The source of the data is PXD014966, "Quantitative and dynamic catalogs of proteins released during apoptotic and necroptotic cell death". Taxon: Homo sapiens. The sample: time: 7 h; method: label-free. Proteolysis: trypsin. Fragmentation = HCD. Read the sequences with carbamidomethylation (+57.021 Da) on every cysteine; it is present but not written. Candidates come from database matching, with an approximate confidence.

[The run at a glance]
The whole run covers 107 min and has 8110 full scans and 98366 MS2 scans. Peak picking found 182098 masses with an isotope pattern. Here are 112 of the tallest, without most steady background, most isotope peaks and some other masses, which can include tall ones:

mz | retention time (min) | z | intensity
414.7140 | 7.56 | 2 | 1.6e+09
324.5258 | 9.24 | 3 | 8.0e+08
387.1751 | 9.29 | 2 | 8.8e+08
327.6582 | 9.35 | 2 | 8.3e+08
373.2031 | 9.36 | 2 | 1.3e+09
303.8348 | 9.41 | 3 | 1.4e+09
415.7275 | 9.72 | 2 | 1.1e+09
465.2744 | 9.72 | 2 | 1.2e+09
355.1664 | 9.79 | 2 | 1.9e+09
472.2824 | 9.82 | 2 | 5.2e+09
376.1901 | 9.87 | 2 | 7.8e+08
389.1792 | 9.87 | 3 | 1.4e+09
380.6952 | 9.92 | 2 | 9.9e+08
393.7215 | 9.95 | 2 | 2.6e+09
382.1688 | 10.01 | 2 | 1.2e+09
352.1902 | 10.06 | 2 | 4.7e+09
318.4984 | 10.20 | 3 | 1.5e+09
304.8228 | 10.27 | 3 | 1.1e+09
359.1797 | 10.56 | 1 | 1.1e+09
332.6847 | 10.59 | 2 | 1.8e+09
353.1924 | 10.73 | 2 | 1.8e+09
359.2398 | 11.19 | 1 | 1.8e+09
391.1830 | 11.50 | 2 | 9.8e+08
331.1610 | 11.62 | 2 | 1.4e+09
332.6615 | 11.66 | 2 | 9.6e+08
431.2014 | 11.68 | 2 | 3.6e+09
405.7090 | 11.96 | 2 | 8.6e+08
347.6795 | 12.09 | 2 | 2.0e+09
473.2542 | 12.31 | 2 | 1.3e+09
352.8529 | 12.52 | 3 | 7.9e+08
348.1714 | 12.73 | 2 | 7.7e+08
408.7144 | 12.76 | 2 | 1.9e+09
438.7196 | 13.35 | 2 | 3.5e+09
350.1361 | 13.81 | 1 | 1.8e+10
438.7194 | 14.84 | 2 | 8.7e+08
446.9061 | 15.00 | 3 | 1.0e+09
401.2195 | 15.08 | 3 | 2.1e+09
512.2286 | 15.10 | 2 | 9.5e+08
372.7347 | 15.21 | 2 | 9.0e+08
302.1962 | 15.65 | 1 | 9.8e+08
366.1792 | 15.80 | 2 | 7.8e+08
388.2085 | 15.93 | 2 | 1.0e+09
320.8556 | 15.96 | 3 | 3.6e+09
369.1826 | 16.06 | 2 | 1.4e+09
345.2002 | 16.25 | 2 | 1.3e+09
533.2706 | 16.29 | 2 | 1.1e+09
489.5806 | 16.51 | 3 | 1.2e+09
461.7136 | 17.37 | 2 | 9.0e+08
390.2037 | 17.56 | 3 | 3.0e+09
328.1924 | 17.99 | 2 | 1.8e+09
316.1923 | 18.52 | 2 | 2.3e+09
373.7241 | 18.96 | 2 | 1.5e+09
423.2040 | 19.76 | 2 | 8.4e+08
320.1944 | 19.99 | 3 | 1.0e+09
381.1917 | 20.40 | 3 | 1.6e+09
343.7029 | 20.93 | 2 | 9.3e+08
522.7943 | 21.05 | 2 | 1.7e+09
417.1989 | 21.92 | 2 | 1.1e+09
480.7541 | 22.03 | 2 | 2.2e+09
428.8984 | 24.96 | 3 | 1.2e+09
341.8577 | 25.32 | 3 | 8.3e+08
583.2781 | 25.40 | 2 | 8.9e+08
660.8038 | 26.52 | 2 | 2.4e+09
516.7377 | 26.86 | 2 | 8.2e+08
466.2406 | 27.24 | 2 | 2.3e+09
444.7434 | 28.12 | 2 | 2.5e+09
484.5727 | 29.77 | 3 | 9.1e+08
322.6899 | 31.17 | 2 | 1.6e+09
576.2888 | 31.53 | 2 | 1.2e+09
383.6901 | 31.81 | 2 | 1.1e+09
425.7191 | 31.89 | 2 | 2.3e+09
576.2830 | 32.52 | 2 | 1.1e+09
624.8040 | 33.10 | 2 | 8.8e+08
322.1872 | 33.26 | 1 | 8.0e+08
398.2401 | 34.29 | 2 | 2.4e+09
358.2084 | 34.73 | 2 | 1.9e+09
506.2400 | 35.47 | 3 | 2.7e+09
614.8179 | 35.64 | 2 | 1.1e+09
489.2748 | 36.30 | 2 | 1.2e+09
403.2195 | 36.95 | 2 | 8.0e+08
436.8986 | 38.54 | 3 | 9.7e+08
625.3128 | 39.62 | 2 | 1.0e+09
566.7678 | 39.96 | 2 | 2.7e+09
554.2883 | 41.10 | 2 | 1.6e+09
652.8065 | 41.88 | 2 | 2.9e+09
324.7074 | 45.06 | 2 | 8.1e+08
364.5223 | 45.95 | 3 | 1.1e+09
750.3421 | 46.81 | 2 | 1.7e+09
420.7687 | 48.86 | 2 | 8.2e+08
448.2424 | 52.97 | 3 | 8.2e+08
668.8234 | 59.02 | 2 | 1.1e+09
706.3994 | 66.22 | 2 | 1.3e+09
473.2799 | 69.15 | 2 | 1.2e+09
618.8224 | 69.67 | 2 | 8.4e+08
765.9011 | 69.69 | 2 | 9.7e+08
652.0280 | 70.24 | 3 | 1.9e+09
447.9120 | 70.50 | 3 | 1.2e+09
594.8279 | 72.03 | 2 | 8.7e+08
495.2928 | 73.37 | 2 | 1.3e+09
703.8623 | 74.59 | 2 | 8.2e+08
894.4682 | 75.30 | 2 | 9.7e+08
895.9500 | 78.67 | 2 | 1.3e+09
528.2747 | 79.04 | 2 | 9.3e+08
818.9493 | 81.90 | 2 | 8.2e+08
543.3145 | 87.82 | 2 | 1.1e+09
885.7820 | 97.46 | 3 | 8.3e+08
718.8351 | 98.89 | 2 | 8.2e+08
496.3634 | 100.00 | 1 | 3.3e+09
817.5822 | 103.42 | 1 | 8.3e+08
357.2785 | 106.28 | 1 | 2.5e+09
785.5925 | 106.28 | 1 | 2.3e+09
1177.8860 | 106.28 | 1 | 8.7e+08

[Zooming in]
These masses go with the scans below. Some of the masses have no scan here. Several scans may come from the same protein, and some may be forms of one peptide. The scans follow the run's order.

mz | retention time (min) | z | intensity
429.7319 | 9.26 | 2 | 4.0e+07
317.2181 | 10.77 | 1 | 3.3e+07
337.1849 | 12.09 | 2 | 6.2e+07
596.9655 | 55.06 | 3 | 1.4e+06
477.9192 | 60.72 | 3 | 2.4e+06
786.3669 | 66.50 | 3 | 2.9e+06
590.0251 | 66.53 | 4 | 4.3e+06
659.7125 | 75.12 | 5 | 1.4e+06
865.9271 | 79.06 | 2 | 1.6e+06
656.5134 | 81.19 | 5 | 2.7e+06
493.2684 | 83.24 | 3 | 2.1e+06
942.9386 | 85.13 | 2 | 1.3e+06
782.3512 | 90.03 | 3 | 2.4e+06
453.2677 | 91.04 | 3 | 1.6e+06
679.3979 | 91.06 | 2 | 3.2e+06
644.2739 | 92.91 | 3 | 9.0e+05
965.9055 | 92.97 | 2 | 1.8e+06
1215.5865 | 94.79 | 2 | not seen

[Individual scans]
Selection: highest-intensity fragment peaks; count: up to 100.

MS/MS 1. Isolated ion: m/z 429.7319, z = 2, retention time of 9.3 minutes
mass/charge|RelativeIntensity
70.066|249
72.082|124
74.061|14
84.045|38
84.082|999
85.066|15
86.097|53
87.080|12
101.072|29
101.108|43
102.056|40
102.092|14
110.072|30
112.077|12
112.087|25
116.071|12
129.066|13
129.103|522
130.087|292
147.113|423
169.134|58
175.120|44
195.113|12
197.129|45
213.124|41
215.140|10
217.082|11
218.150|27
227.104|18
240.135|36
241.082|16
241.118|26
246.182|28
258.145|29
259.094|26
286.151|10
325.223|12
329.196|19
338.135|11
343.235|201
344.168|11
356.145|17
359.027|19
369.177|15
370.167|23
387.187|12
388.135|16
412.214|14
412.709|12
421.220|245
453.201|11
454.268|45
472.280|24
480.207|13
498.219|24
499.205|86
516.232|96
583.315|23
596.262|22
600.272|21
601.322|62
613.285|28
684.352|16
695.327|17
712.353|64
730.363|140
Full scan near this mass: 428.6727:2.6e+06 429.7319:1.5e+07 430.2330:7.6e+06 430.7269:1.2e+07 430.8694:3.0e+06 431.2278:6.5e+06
Possible identities:
1) KEEEPVK 99%
From: Heterogeneous nuclear ribonucleoprotein D0 (HNRNPD, Q14103) (or a close relative)
Peak annotations: {"immonium P": 70.066, "immonium V": 72.082, "immonium E-H2O": 84.045, "immonium K-NH3": 84.082, "a1+": 101.108, "immonium E": 102.056, "y1-H2O+": 129.103, "y1-NH3+": 130.087, "y1+": 147.113, "int PV-CO": 169.134, "int PV": 197.129, "int EP": 227.104, "b2-H2O+": 240.135, "int EE-H2O": 241.082, "b2-NH3+": 241.118, "y2+": 246.182, "b2+": 258.145, "int EE": 259.094, "y3-H2O+": 325.223, "int EEP-H2O": 338.135, "y3+": 343.235, "int EEP": 356.145, "b3-H2O+": 369.177, "b3+": 387.187, "int EEE": 388.135, "precursor-NH3++": 421.220, "y4-H2O+": 454.268, "y4+": 472.280, "b4-H2O+": 498.219, "b4-NH3+": 499.205, "b4+": 516.232, "y5-H2O+": 583.315, "b5-NH3+": 596.262, "y5+": 601.322, "b5+": 613.285, "b6-NH3+": 695.327, "b6+": 712.353, "y6+": 730.363}

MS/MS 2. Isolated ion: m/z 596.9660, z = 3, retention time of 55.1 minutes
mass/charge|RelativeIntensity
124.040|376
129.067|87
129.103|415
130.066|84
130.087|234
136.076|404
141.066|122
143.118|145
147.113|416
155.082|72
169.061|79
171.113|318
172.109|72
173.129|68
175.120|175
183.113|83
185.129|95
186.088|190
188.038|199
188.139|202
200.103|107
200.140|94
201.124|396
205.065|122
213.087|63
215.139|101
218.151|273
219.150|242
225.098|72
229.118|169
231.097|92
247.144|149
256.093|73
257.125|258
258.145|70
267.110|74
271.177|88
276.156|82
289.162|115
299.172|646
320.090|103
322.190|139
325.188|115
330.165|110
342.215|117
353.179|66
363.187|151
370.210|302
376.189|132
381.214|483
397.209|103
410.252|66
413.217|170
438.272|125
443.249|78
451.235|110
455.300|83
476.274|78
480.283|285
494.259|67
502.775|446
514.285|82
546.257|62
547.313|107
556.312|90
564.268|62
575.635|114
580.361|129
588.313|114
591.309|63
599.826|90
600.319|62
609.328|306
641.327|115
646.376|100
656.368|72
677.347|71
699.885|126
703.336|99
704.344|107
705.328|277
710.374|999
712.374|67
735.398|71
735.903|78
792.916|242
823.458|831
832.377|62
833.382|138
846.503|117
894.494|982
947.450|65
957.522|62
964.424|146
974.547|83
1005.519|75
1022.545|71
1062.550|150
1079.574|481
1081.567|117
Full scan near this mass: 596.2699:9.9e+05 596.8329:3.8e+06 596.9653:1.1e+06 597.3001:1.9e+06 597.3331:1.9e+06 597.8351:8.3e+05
Possible identities:
1) GM(+15.99)DASLSHQSLVALSEK 99%
From: HAUS augmin-like complex subunit 1 (HAUS1, Q96CS2)
Peak annotations: {"y1-H2O+": 129.103, "y2-NH3++": 130.066, "y1-NH3+": 130.087, "b2-CH4SO+": 141.066, "y1+": 147.113, "b2+": 205.065, "b3-CH4SO+": 256.093, "y2-H2O+": 258.145, "y2+": 276.156, "b3+": 320.090, "y3+": 363.187, "y4+": 476.274, "y5+": 547.313, "y10++": 556.312, "precursor-CH4SO+++": 575.635, "y11-NH3++": 591.309, "y11++": 599.826, "y6+": 646.376, "y12++": 656.368, "y13++": 699.885, "y14++": 735.398, "y14++ M+1": 735.903, "y15++": 792.916, "y8+": 846.503, "y9-NH3+": 957.522, "y9+": 974.547}

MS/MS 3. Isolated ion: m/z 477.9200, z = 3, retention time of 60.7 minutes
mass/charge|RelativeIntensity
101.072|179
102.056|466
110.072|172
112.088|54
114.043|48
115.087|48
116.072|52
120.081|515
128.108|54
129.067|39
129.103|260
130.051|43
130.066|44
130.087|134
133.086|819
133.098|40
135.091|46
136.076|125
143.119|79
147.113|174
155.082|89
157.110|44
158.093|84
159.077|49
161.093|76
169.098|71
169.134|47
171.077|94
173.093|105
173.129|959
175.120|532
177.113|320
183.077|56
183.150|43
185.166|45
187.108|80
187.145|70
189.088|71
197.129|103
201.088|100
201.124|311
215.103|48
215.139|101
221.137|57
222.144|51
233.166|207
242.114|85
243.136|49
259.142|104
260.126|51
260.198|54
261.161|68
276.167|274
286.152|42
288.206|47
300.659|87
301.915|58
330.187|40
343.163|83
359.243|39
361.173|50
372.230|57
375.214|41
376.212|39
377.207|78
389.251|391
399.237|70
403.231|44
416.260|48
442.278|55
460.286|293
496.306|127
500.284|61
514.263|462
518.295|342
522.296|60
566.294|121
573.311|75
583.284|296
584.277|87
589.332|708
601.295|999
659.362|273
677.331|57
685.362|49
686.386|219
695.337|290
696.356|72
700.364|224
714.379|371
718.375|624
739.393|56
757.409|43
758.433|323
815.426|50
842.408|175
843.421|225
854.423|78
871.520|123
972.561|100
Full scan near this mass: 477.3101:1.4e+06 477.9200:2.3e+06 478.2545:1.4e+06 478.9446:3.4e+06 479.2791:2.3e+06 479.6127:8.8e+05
Possible identities:
1) RELDSIEAELTR 99%
From: HAUS augmin-like complex subunit 1 (HAUS1, Q96CS2)
Peak annotations: {"immonium E": 102.056, "immonium R-NH3": 112.088, "y1-H2O+": 157.110, "y1-NH3+": 158.093, "y1+": 175.120, "y2-NH3+": 259.142, "y2+": 276.167, "b2+": 286.152, "y3+": 389.251, "b3+": 399.237, "y4-H2O+": 500.284, "b4+": 514.263, "y4+": 518.295, "b5-H2O+": 583.284, "y5+": 589.332, "b5+": 601.295, "a6+": 686.386, "y6-H2O+": 700.364, "b6+": 714.379, "y6+": 718.375, "a7+": 815.426, "b7+": 843.421}
Further peaks fit a co-eluting peptide: TVTSATIVYHLAR/3 at m/z 477.94, with b2+ 201.124, y3+ 359.243, y5+ 659.362, y6+ 758.433, y7+ 871.520, y8+ 972.561

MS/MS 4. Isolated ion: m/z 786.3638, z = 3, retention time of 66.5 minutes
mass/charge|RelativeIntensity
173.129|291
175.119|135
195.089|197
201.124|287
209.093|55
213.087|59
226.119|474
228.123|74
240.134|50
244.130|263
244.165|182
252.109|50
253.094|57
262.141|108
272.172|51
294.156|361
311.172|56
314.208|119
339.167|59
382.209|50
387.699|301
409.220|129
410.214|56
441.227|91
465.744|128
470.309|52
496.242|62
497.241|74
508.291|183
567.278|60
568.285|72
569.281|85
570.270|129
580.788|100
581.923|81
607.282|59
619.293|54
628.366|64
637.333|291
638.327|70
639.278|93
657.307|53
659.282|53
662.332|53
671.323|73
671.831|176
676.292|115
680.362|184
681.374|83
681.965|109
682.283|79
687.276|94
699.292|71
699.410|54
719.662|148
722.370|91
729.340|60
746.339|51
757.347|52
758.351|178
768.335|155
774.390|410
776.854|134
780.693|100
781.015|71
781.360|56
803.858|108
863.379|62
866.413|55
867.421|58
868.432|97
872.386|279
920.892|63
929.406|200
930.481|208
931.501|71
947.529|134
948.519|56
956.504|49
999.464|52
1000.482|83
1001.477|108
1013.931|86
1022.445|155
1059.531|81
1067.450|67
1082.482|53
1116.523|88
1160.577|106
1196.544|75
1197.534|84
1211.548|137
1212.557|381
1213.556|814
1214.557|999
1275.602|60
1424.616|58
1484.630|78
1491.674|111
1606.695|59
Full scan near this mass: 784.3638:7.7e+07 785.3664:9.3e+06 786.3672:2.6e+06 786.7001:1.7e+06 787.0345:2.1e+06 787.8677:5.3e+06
Possible identities:
1) SLIWNHDSEDTEGVHEVFSR 99%
From: Heat shock protein 105 kDa (HSPH1, Q92598)
Peak annotations: {"a2+": 173.129, "y1+": 175.119, "b2+": 201.124, "int GVH": 294.156, "b3+": 314.208, "y6++": 387.699, "y3+": 409.220, "y8++": 465.744, "y4+": 508.291, "y10++": 580.788, "y5+": 637.333, "y17+++": 681.965, "y18+++": 719.662, "y13++": 746.339, "y6+": 774.390, "precursor-NH3+++": 780.693, "y14++": 803.858, "y15-H2O++": 863.379, "b7+": 866.413, "b7+ M+1": 867.421, "y15++": 872.386, "y16-NH3++": 920.892, "y16++": 929.406, "y8+": 930.481, "y17-NH3++": 1013.931, "y17++": 1022.445, "y9+": 1059.531, "b9+": 1082.482, "y10+": 1160.577, "b10+": 1197.534, "y11+": 1275.602, "b13+": 1484.630, "y13+": 1491.674, "y14+": 1606.695}

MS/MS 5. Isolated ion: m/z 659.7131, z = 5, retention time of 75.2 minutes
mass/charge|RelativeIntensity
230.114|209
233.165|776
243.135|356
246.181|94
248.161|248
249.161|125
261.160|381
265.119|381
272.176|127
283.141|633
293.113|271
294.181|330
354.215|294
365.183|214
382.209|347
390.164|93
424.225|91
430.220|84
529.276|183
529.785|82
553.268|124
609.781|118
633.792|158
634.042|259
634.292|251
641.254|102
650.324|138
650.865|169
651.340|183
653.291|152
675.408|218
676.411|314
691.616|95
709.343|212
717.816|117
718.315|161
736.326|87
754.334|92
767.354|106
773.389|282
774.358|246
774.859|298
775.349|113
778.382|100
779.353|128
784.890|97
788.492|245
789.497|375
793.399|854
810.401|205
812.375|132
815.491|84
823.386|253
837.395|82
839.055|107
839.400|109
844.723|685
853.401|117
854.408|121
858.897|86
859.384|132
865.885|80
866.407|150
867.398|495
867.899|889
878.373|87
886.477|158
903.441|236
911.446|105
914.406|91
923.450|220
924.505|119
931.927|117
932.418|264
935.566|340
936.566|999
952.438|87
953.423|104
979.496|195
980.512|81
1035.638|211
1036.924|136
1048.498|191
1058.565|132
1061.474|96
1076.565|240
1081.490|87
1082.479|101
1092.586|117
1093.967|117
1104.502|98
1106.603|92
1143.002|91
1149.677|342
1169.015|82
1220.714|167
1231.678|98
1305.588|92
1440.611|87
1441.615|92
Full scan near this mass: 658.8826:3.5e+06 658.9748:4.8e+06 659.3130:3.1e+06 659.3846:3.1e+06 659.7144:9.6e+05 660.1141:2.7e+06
Possible identities:
1) FLYEPLPVESHLDHCM(+15.99)HDHFNAEIVTK 90%
From: U5 small nuclear ribonucleoprotein 200 kDa helicase (SNRNP200, O75643)
Peak annotations: {"a2+": 233.165, "y2+": 248.161, "b2+": 261.160, "b3+": 424.225, "y9++": 529.785, "b4+": 553.268, "b5+": 650.324, "y18+++": 736.326, "y19+++": 779.353, "y20+++": 812.375, "y21+++": 844.723, "y9+": 1058.565, "b17++": 1061.474}

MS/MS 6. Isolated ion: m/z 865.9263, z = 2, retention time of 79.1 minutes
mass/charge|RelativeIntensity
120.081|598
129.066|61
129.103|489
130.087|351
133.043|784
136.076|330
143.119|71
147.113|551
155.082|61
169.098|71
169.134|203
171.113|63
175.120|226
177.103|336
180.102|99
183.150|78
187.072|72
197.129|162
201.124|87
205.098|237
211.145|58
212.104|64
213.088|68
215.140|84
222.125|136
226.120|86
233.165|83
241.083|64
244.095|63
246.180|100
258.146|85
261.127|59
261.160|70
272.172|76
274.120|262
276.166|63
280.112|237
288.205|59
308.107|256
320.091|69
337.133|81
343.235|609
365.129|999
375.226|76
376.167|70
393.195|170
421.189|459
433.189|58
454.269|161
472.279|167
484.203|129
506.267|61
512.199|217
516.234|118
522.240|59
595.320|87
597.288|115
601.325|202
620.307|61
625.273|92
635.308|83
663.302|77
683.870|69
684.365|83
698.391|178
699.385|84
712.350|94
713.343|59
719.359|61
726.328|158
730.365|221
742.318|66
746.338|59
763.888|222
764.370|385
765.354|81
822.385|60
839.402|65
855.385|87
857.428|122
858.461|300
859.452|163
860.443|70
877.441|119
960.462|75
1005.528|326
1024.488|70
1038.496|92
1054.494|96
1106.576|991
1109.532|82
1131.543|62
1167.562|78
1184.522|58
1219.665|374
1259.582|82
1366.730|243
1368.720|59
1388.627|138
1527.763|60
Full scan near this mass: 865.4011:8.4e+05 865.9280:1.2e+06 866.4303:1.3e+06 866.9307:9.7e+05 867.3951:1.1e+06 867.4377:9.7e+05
Against scan 1, the neutral mass is about 872.39 Da heavier. The peaks in common include scan 1's y1+, y2+, y3+, y4+, y5+ and y6+. Shifted by that mass: that scan's b3+ to 1259.582 (b10+ here), b4+ to 1388.627 (b11+ here).
Possible identities:
1) GFCFITFKEEEPVK 99%
From: Heterogeneous nuclear ribonucleoprotein D0 (HNRNPD, Q14103)
Peak annotations: {"immonium F": 120.081, "y1-H2O+": 129.103, "y1-NH3+": 130.087, "immonium C(cam)": 133.043, "y1+": 147.113, "int PV-CO": 169.134, "a2+": 177.103, "int PV": 197.129, "b2+": 205.098, "int IT": 215.140, "int FI-CO": 233.165, "y2+": 246.180, "int KE": 258.146, "int FI": 261.160, "int FC-CO": 280.112, "int FC": 308.107, "a3+": 337.133, "y3+": 343.235, "b3+": 365.129, "int CFI": 421.189, "y4-H2O+": 454.269, "y4+": 472.279, "a4+": 484.203, "int TFKE": 506.267, "b4+": 512.199, "int KEEE": 516.234, "int CFIT": 522.240, "y5+": 601.325, "y11++": 683.870, "y11++ M+1": 684.365, "y6-H2O+": 712.350, "y6-NH3+": 713.343, "b6+": 726.328, "y6+": 730.365, "y12++": 763.888, "b7-H2O+": 855.385, "y7+": 858.461, "y8+": 1005.528, "y9+": 1106.576, "y10+": 1219.665, "b10+": 1259.582, "y11+": 1366.730, "b11+": 1388.627}

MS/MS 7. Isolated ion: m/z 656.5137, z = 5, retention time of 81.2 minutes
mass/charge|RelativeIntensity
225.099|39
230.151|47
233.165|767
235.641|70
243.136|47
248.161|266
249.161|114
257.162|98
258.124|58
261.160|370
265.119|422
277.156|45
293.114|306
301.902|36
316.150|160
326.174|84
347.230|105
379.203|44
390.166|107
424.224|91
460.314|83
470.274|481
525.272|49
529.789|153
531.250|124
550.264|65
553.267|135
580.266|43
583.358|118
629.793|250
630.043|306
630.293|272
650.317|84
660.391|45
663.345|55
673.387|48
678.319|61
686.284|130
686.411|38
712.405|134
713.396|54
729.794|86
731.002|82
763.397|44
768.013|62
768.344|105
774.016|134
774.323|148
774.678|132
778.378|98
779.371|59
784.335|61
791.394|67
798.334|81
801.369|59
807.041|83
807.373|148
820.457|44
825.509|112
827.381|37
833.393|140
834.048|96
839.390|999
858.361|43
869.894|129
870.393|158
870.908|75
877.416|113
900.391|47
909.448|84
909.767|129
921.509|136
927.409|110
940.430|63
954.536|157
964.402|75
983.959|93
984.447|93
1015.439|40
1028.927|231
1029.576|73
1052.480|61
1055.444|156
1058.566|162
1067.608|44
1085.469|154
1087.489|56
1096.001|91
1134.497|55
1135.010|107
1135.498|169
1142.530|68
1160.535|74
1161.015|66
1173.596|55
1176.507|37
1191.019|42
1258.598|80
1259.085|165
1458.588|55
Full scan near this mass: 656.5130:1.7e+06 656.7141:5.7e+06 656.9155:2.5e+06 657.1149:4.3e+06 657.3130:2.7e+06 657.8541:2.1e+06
Relative to scan 5, the neutral mass is about 16.00 Da lighter. Shared peaks include scan 5's b2+, b3+, b4+, b5+, y2+, y9+ and y9++. Shifted by that mass, divided by the ion's charge: scan 5's y18+++ to 731.002, y19+++ to 774.016, y20+++ to 807.041, y21+++ to 839.390.
Possible identities:
1) FLYEPLPVESHLDHCMHDHFNAEIVTK 99%
From: U5 small nuclear ribonucleoprotein 200 kDa helicase (SNRNP200, O75643)
Peak annotations: {"y2-H2O+": 230.151, "a2+": 233.165, "y2+": 248.161, "b2+": 261.160, "int PVE": 326.174, "y3+": 347.230, "y7-NH3++": 379.203, "int YEP": 390.166, "b3+": 424.224, "y4+": 460.314, "a4+": 525.272, "y9++": 529.789, "int PVESH": 550.264, "b4+": 553.267, "y14+++": 580.266, "b5+": 650.317, "y6+": 660.391, "int PVESHL": 663.345, "y18+++": 731.002, "b6+": 763.397, "y19+++": 774.016, "y13++": 801.369, "y20+++": 807.041, "y20+++ M+1": 807.373, "y21+++": 839.390, "y14++": 869.894, "y14++ M+1": 870.393, "y23+++": 909.448, "y8+": 921.509, "y15++": 927.409, "b23+++": 940.430, "y16++": 983.959, "y17++": 1052.480, "y9+": 1058.566, "y18-NH3++": 1087.489, "y18++": 1096.001, "y19++": 1160.535, "y10+": 1173.596, "y21++": 1258.598}
Further peaks fit a co-eluting peptide: SEVIGDGNQIEIEIPPTR/3 at m/z 656.34, with b3+ 316.150, y4+ 470.274, y5+ 583.358, y6+ 712.405, y9+ 1067.608, b11+ 1142.530

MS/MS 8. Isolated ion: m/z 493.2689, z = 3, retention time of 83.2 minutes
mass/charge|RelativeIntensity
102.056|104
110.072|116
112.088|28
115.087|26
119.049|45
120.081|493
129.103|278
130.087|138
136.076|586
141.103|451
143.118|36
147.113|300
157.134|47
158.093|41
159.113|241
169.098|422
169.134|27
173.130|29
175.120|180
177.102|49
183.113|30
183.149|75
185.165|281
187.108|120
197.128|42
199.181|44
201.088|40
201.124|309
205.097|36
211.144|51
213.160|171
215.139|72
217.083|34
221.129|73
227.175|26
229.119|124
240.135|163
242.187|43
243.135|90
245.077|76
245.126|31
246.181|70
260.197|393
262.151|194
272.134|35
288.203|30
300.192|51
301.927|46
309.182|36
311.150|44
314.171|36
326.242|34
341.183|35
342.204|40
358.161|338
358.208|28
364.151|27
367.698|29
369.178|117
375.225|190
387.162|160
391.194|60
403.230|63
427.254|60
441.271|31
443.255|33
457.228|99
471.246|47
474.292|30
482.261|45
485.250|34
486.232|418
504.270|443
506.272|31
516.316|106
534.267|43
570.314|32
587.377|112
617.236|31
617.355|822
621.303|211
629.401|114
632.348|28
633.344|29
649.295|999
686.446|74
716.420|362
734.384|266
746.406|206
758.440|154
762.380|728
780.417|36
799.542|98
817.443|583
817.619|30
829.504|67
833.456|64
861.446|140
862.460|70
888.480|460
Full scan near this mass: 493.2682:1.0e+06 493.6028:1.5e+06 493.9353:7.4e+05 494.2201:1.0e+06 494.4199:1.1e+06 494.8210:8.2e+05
Possible identities:
1) DRDVYLVIEDLK 99%
From: HAUS augmin-like complex subunit 1 (HAUS1, Q96CS2)
Peak annotations: {"immonium E": 102.056, "immonium R-NH3": 112.088, "y1-H2O+": 129.103, "y1-NH3+": 130.087, "immonium Y": 136.076, "y1+": 147.113, "y2-H2O+": 242.187, "y2+": 260.197, "b2+": 272.134, "y5++": 309.182, "int LVI": 326.242, "int VIE": 342.204, "int IED": 358.161, "y3+": 375.225, "b3+": 387.162, "int VIED": 457.228, "int IEDL": 471.246, "b4+": 486.232, "y4+": 504.270, "int RDVY": 534.267, "y5+": 617.355, "a5+": 621.303, "b5+": 649.295, "y6+": 716.420, "a6+": 734.384, "b6+": 762.380, "y7+": 829.504, "a7+": 833.456, "b7+": 861.446}

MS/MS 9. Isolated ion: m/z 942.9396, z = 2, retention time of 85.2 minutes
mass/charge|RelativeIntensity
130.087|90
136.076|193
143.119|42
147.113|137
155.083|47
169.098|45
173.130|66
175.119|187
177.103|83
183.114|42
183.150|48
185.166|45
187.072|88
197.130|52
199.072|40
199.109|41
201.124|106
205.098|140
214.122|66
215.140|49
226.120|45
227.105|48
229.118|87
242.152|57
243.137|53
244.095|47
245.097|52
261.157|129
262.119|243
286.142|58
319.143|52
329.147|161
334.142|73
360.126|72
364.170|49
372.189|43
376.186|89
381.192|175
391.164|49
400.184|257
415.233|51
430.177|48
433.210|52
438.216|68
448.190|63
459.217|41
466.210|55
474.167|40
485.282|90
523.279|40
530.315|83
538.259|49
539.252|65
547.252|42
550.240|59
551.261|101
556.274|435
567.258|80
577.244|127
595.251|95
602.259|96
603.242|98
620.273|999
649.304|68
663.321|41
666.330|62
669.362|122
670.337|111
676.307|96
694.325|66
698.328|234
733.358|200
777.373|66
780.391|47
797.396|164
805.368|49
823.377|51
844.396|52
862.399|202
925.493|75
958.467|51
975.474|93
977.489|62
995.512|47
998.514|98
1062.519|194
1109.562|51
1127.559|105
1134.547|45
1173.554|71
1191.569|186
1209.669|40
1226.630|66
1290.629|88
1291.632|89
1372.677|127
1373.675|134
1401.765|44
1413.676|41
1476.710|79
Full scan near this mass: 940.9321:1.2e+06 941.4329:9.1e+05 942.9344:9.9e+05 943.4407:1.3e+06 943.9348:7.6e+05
Possible identities:
1) FGGFGEVESIELPM(+15.99)DNK 99%
From: Heterogeneous nuclear ribonucleoprotein D0 (HNRNPD, Q14103)
Peak annotations: {"y1-NH3+": 130.087, "y1+": 147.113, "a2+": 177.103, "b2+": 205.098, "y2+": 261.157, "b3+": 262.119, "int GEV": 286.142, "int GGFG": 319.143, "int FGE": 334.142, "int PM(+15.99)D": 360.126, "y3+": 376.186, "int GFGE": 391.164, "int FGEV": 433.210, "a5+": 438.216, "b5+": 466.210, "int PM(+15.99)DN": 474.167, "y5-CH4SO+": 556.274, "a6+": 567.258, "b6-H2O+": 577.244, "b6+": 595.251, "y5-H2O+": 602.259, "y5-NH3+": 603.242, "y5+": 620.273, "a7+": 666.330, "y6-CH4SO+": 669.362, "b7-H2O+": 676.307, "b7+": 694.325, "y6+": 733.358, "y7-H2O+": 844.396, "y7+": 862.399, "y8-NH3+": 958.467, "y9-CH4SO+": 998.514, "y9+": 1062.519, "y10-CH4SO+": 1127.559, "y10-H2O+": 1173.554, "y10+": 1191.569, "y11-CH4SO+": 1226.630, "y11+": 1290.629, "y11+ M+1": 1291.632}

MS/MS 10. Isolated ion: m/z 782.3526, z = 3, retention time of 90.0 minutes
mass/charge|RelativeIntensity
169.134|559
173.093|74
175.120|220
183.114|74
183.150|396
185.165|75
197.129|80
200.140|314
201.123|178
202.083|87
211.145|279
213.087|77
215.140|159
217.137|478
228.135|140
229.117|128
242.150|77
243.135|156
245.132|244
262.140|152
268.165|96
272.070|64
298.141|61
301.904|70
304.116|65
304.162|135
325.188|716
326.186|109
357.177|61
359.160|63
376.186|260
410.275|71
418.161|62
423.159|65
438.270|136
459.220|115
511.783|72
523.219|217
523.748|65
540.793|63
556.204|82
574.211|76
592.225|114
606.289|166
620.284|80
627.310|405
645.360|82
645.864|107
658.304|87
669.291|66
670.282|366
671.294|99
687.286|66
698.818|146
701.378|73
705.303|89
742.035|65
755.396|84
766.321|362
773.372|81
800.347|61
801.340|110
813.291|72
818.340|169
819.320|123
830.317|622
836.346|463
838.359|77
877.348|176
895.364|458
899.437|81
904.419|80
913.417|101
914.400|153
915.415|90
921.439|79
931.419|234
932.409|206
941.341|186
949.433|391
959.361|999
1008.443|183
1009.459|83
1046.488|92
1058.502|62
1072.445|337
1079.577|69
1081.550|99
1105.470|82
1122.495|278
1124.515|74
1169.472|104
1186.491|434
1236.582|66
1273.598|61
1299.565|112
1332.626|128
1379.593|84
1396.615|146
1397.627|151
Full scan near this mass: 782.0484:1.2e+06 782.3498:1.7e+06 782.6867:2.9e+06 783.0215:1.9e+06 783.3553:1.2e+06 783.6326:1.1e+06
Possible identities:
1) LMSSNSTDLPLNIECFM(+15.99)NDK 99%
From: Heat shock protein 105 kDa (HSPH1, Q92598)
Peak annotations: {"int LP-CO": 183.150, "int LN-CO": 200.140, "int DL-CO": 201.123, "int SN": 202.083, "int LP": 211.145, "int IE-CO": 215.140, "a2+": 217.137, "int LN": 228.135, "int DL": 229.117, "int IE": 243.135, "b2+": 245.132, "y2+": 262.140, "int STD": 304.116, "int PLN": 325.188, "int NIE": 357.177, "y3-NH3+": 359.160, "y3+": 376.186, "int NSTD": 418.161, "int LPLN": 438.270, "y4-CH4SO+": 459.220, "y4+": 523.219, "y5-CH4SO+": 606.289, "y5+": 670.282, "y11++": 698.818, "y6-CH4SO+": 766.321, "y6-NH3+": 813.291, "b8-H2O+": 818.340, "b8-NH3+": 819.320, "y6+": 830.317, "b8+": 836.346, "y7-CH4SO+": 895.364, "a9+": 921.439, "b9-H2O+": 931.419, "b9-NH3+": 932.409, "y7-H2O+": 941.341, "b9+": 949.433, "y7+": 959.361, "y8-CH4SO+": 1008.443, "b10+": 1046.488, "y8+": 1072.445, "y9-CH4SO+": 1122.495, "y9-NH3+": 1169.472, "y9+": 1186.491, "b12+": 1273.598, "y10+": 1299.565, "y11-CH4SO+": 1332.626, "y11-NH3+": 1379.593, "y11+": 1396.615, "y11+ M+1": 1397.627}

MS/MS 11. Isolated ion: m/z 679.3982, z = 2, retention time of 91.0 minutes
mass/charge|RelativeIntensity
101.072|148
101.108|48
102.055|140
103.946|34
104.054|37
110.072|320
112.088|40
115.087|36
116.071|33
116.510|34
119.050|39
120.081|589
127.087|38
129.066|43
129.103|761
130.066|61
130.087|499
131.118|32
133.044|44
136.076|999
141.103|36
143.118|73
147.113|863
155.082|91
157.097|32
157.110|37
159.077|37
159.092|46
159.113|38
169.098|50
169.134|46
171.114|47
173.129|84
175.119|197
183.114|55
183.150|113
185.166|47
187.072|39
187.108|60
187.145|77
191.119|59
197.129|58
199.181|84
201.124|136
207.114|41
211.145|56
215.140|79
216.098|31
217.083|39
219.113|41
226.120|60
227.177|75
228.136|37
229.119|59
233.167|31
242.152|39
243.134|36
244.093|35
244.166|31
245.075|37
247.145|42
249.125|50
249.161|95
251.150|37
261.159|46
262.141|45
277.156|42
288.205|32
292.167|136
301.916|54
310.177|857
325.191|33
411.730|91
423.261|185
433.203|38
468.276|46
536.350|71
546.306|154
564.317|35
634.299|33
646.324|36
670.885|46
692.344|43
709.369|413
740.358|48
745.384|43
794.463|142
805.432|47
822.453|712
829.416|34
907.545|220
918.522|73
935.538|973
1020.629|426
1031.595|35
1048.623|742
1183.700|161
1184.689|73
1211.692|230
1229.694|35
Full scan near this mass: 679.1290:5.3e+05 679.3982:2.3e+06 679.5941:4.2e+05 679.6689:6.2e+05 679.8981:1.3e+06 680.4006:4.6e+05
Possible identities:
1) RLFEYILLYK 99%
From: Mammalian ependymin-related protein 1 (EPDR1, Q9UM22)
Peak annotations: {"immonium K": 101.108, "immonium E": 102.055, "immonium R-NH3": 112.088, "immonium F": 120.081, "y1-H2O+": 129.103, "y1-NH3+": 130.087, "immonium Y": 136.076, "y1+": 147.113, "int IL-CO": 199.181, "int IL": 227.177, "int LF-CO": 233.167, "int YI-CO": 249.161, "int LF": 261.159, "int YI": 277.156, "y2-H2O+": 292.167, "y2+": 310.177, "b6++": 411.730, "y3+": 423.261, "b7++": 468.276, "y4+": 536.350, "b4+": 546.306, "precursor-NH3++": 670.885, "b5-NH3+": 692.344, "b5+": 709.369, "a6+": 794.463, "b6-NH3+": 805.432, "b6+": 822.453, "a7+": 907.545, "b7+": 935.538, "a8+": 1020.629, "b8-NH3+": 1031.595, "b8+": 1048.623, "b9+": 1211.692}

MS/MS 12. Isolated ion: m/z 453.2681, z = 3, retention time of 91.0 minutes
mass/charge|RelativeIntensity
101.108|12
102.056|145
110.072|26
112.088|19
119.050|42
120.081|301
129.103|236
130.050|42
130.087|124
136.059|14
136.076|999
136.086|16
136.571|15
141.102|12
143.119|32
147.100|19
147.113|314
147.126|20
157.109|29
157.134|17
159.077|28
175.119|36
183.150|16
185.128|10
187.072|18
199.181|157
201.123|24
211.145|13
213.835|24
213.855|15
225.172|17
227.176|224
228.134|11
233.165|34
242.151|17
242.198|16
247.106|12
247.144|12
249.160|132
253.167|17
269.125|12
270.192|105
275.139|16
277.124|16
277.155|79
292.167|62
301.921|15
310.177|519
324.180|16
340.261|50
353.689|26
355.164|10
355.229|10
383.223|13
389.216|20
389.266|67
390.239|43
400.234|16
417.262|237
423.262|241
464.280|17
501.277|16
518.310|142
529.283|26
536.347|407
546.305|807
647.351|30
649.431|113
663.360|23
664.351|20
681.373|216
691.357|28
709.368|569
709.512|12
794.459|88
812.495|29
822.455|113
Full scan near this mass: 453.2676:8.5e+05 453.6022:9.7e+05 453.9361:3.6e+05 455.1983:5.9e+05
Same neutral mass as scan 11, in a different charge state and at about the same time. The peaks in common include that scan's b4+, b5+, b6+, y1+, y2+, y3+ and y4+.
Possible identities:
1) RLFEYILLYK 99%
From: Mammalian ependymin-related protein 1 (EPDR1, Q9UM22)
Peak annotations: {"immonium K": 101.108, "immonium E": 102.056, "immonium R-NH3": 112.088, "immonium F": 120.081, "y1-H2O+": 129.103, "y1-NH3+": 130.087, "immonium Y": 136.076, "y1+": 147.113, "int IL-CO": 199.181, "int IL": 227.176, "a2+": 242.198, "int YI-CO": 249.160, "b2-NH3+": 253.167, "b2+": 270.192, "int YI": 277.155, "y2-H2O+": 292.167, "y2+": 310.177, "int ILL": 340.261, "a3+": 389.266, "int YIL": 390.239, "b3-NH3+": 400.234, "b3+": 417.262, "y3+": 423.262, "a4+": 518.310, "b4-NH3+": 529.283, "y4+": 536.347, "b4+": 546.305, "y5+": 649.431, "a5+": 681.373, "b5-H2O+": 691.357, "b5+": 709.368, "a6+": 794.459, "y6+": 812.495, "b6+": 822.455}

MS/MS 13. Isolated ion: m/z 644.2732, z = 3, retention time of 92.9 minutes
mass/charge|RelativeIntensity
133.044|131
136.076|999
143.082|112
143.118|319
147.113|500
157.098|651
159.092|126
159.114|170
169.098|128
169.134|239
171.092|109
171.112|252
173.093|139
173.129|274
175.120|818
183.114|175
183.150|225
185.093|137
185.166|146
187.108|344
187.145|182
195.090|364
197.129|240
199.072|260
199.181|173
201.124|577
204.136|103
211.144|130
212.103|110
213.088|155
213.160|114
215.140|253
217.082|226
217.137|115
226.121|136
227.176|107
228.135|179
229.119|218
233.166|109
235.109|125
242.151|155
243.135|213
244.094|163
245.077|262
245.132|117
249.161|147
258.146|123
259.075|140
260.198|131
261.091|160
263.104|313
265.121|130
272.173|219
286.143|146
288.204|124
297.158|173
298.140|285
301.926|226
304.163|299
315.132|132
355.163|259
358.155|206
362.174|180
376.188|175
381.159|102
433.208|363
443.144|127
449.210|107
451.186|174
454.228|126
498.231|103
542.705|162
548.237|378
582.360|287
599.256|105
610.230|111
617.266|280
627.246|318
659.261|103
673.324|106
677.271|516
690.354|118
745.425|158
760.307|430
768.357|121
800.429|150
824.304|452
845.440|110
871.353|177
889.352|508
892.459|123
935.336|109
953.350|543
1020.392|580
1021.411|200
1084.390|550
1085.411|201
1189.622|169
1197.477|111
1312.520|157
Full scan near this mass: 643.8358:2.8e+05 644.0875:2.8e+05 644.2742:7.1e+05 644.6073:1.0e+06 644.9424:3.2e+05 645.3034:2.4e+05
Possible identities:
1) GVESVFDIMEM(+15.99)EDEER 99%
From: U5 small nuclear ribonucleoprotein 200 kDa helicase (SNRNP200, O75643)
Peak annotations: {"b2+": 157.098, "y1+": 175.120, "a3+": 258.146, "b3+": 286.143, "y2+": 304.163, "b4-H2O+": 355.163, "int VFD": 362.174, "int FDI": 376.188, "y3+": 433.208, "b5-H2O+": 454.228, "y8++": 542.705, "y4+": 548.237, "y5-H2O+": 659.261, "y5+": 677.271, "y6+": 824.304, "y7-CH4SO+": 889.352, "y7-H2O+": 935.336, "y7+": 953.350, "y8-CH4SO+": 1020.392, "y8+": 1084.390, "y9+": 1197.477, "y10+": 1312.520}

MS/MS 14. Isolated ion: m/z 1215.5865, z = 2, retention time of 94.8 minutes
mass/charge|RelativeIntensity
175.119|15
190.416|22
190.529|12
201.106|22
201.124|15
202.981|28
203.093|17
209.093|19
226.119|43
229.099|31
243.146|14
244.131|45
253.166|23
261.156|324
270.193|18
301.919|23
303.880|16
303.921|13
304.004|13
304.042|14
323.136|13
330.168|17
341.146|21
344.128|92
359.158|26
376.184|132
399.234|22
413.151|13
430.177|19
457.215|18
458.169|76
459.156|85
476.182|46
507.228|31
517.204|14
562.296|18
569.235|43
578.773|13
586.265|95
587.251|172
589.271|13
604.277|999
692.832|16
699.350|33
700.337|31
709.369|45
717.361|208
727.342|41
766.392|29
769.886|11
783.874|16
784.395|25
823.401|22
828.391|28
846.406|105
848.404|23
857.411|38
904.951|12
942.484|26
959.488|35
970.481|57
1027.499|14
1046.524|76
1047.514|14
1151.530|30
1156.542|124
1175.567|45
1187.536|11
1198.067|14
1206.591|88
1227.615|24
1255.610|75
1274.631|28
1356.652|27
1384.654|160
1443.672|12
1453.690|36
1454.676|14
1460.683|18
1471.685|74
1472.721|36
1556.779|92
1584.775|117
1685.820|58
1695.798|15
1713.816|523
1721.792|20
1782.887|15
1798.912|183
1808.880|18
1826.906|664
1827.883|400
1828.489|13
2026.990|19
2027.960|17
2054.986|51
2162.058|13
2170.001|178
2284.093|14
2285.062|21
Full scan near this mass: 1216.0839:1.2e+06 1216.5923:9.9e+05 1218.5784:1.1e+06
Possible identities:
1) IREYFGGFGEVESIELPMDNK 99%
From: Heterogeneous nuclear ribonucleoprotein D0 (HNRNPD, Q14103)
Peak annotations: {"int PM-CO": 201.106, "int SI": 201.124, "int PM": 229.099, "y2-H2O+": 243.146, "y2-NH3+": 244.131, "b2-NH3+": 253.166, "y2+": 261.156, "b2+": 270.193, "int ESI": 330.168, "int PMD": 344.128, "y3-NH3+": 359.158, "y3+": 376.184, "b3+": 399.234, "int LPMD": 457.215, "int PMDN": 458.169, "y4+": 507.228, "b4+": 562.296, "b10++": 578.773, "y5-H2O+": 586.265, "y5-NH3+": 587.251, "y5+": 604.277, "b12++": 692.832, "y6-H2O+": 699.350, "y6-NH3+": 700.337, "b5+": 709.369, "y6+": 717.361, "b13-H2O++": 727.342, "b6+": 766.392, "b14-H2O++": 783.874, "b7+": 823.401, "y7-H2O+": 828.391, "y7+": 846.406, "b15-H2O++": 848.404, "b15++": 857.411, "b16-H2O++": 904.951, "a8+": 942.484, "y8+": 959.488, "b8+": 970.481, "b9+": 1027.499, "y9+": 1046.524, "b10+": 1156.542, "y10+": 1175.567, "precursor-H2O++": 1206.591, "a11+": 1227.615, "b11+": 1255.610, "y11+": 1274.631, "a12+": 1356.652, "b12+": 1384.654, "y13-NH3+": 1443.672, "b13-H2O+": 1453.690, "b13-NH3+": 1454.676, "y13+": 1460.683, "b13+": 1471.685, "a14+": 1556.779, "b14+": 1584.775, "a15+": 1685.820, "b15-H2O+": 1695.798, "b15+": 1713.816, "y16+": 1721.792, "a16+": 1798.912, "b16-H2O+": 1808.880, "b16+": 1826.906, "a18+": 2026.990, "b18+": 2054.986, "b19+": 2170.001}

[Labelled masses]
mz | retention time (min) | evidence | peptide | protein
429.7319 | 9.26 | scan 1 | KEEEPVK | HNRNPD (or a close relative)
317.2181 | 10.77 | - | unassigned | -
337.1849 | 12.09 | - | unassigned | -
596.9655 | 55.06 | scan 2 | GM(+15.99)DASLSHQSLVALSEK | HAUS1
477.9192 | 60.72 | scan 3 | RELDSIEAELTR | HAUS1
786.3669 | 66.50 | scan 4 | SLIWNHDSEDTEGVHEVFSR | HSPH1
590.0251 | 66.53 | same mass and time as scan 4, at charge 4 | SLIWNHDSEDTEGVHEVFSR | HSPH1
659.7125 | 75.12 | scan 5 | FLYEPLPVESHLDHCM(+15.99)HDHFNAEIVTK | SNRNP200
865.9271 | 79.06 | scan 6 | GFCFITFKEEEPVK | HNRNPD
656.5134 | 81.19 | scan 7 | FLYEPLPVESHLDHCMHDHFNAEIVTK | SNRNP200
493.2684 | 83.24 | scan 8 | DRDVYLVIEDLK | HAUS1
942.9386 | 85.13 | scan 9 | FGGFGEVESIELPM(+15.99)DNK | HNRNPD
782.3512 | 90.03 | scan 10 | LMSSNSTDLPLNIECFM(+15.99)NDK | HSPH1
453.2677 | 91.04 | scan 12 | RLFEYILLYK | EPDR1
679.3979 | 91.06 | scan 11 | RLFEYILLYK | EPDR1
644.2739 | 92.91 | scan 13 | GVESVFDIMEM(+15.99)EDEER | SNRNP200
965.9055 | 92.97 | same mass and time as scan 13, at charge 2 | GVESVFDIMEM(+15.99)EDEER | SNRNP200
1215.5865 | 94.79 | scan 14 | IREYFGGFGEVESIELPMDNK | HNRNPD

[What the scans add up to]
- Scans 1, 6, 9 and 14: 4 peptides of Heterogeneous nuclear ribonucleoprotein D0 (HNRNPD, Q14103). These scans cover residues 198-218 and 224-237 of its 355 residues. 1 of the peptides could also come from a close relative.
- Scans 2, 3 and 8: 3 peptides of HAUS augmin-like complex subunit 1 (HAUS1, Q96CS2). These scans cover residues 48-59, 207-223 and 260-271 of its 278 residues.
- Scans 4 and 10: 2 peptides of Heat shock protein 105 kDa (HSPH1, Q92598). These scans cover residues 276-295 and 403-422 of its 858 residues.
- Scans 5, 7 and 13: 2 peptides of U5 small nuclear ribonucleoprotein 200 kDa helicase (SNRNP200, O75643). These scans cover residues 1717-1743 and 1978-1993 of its 2136 residues.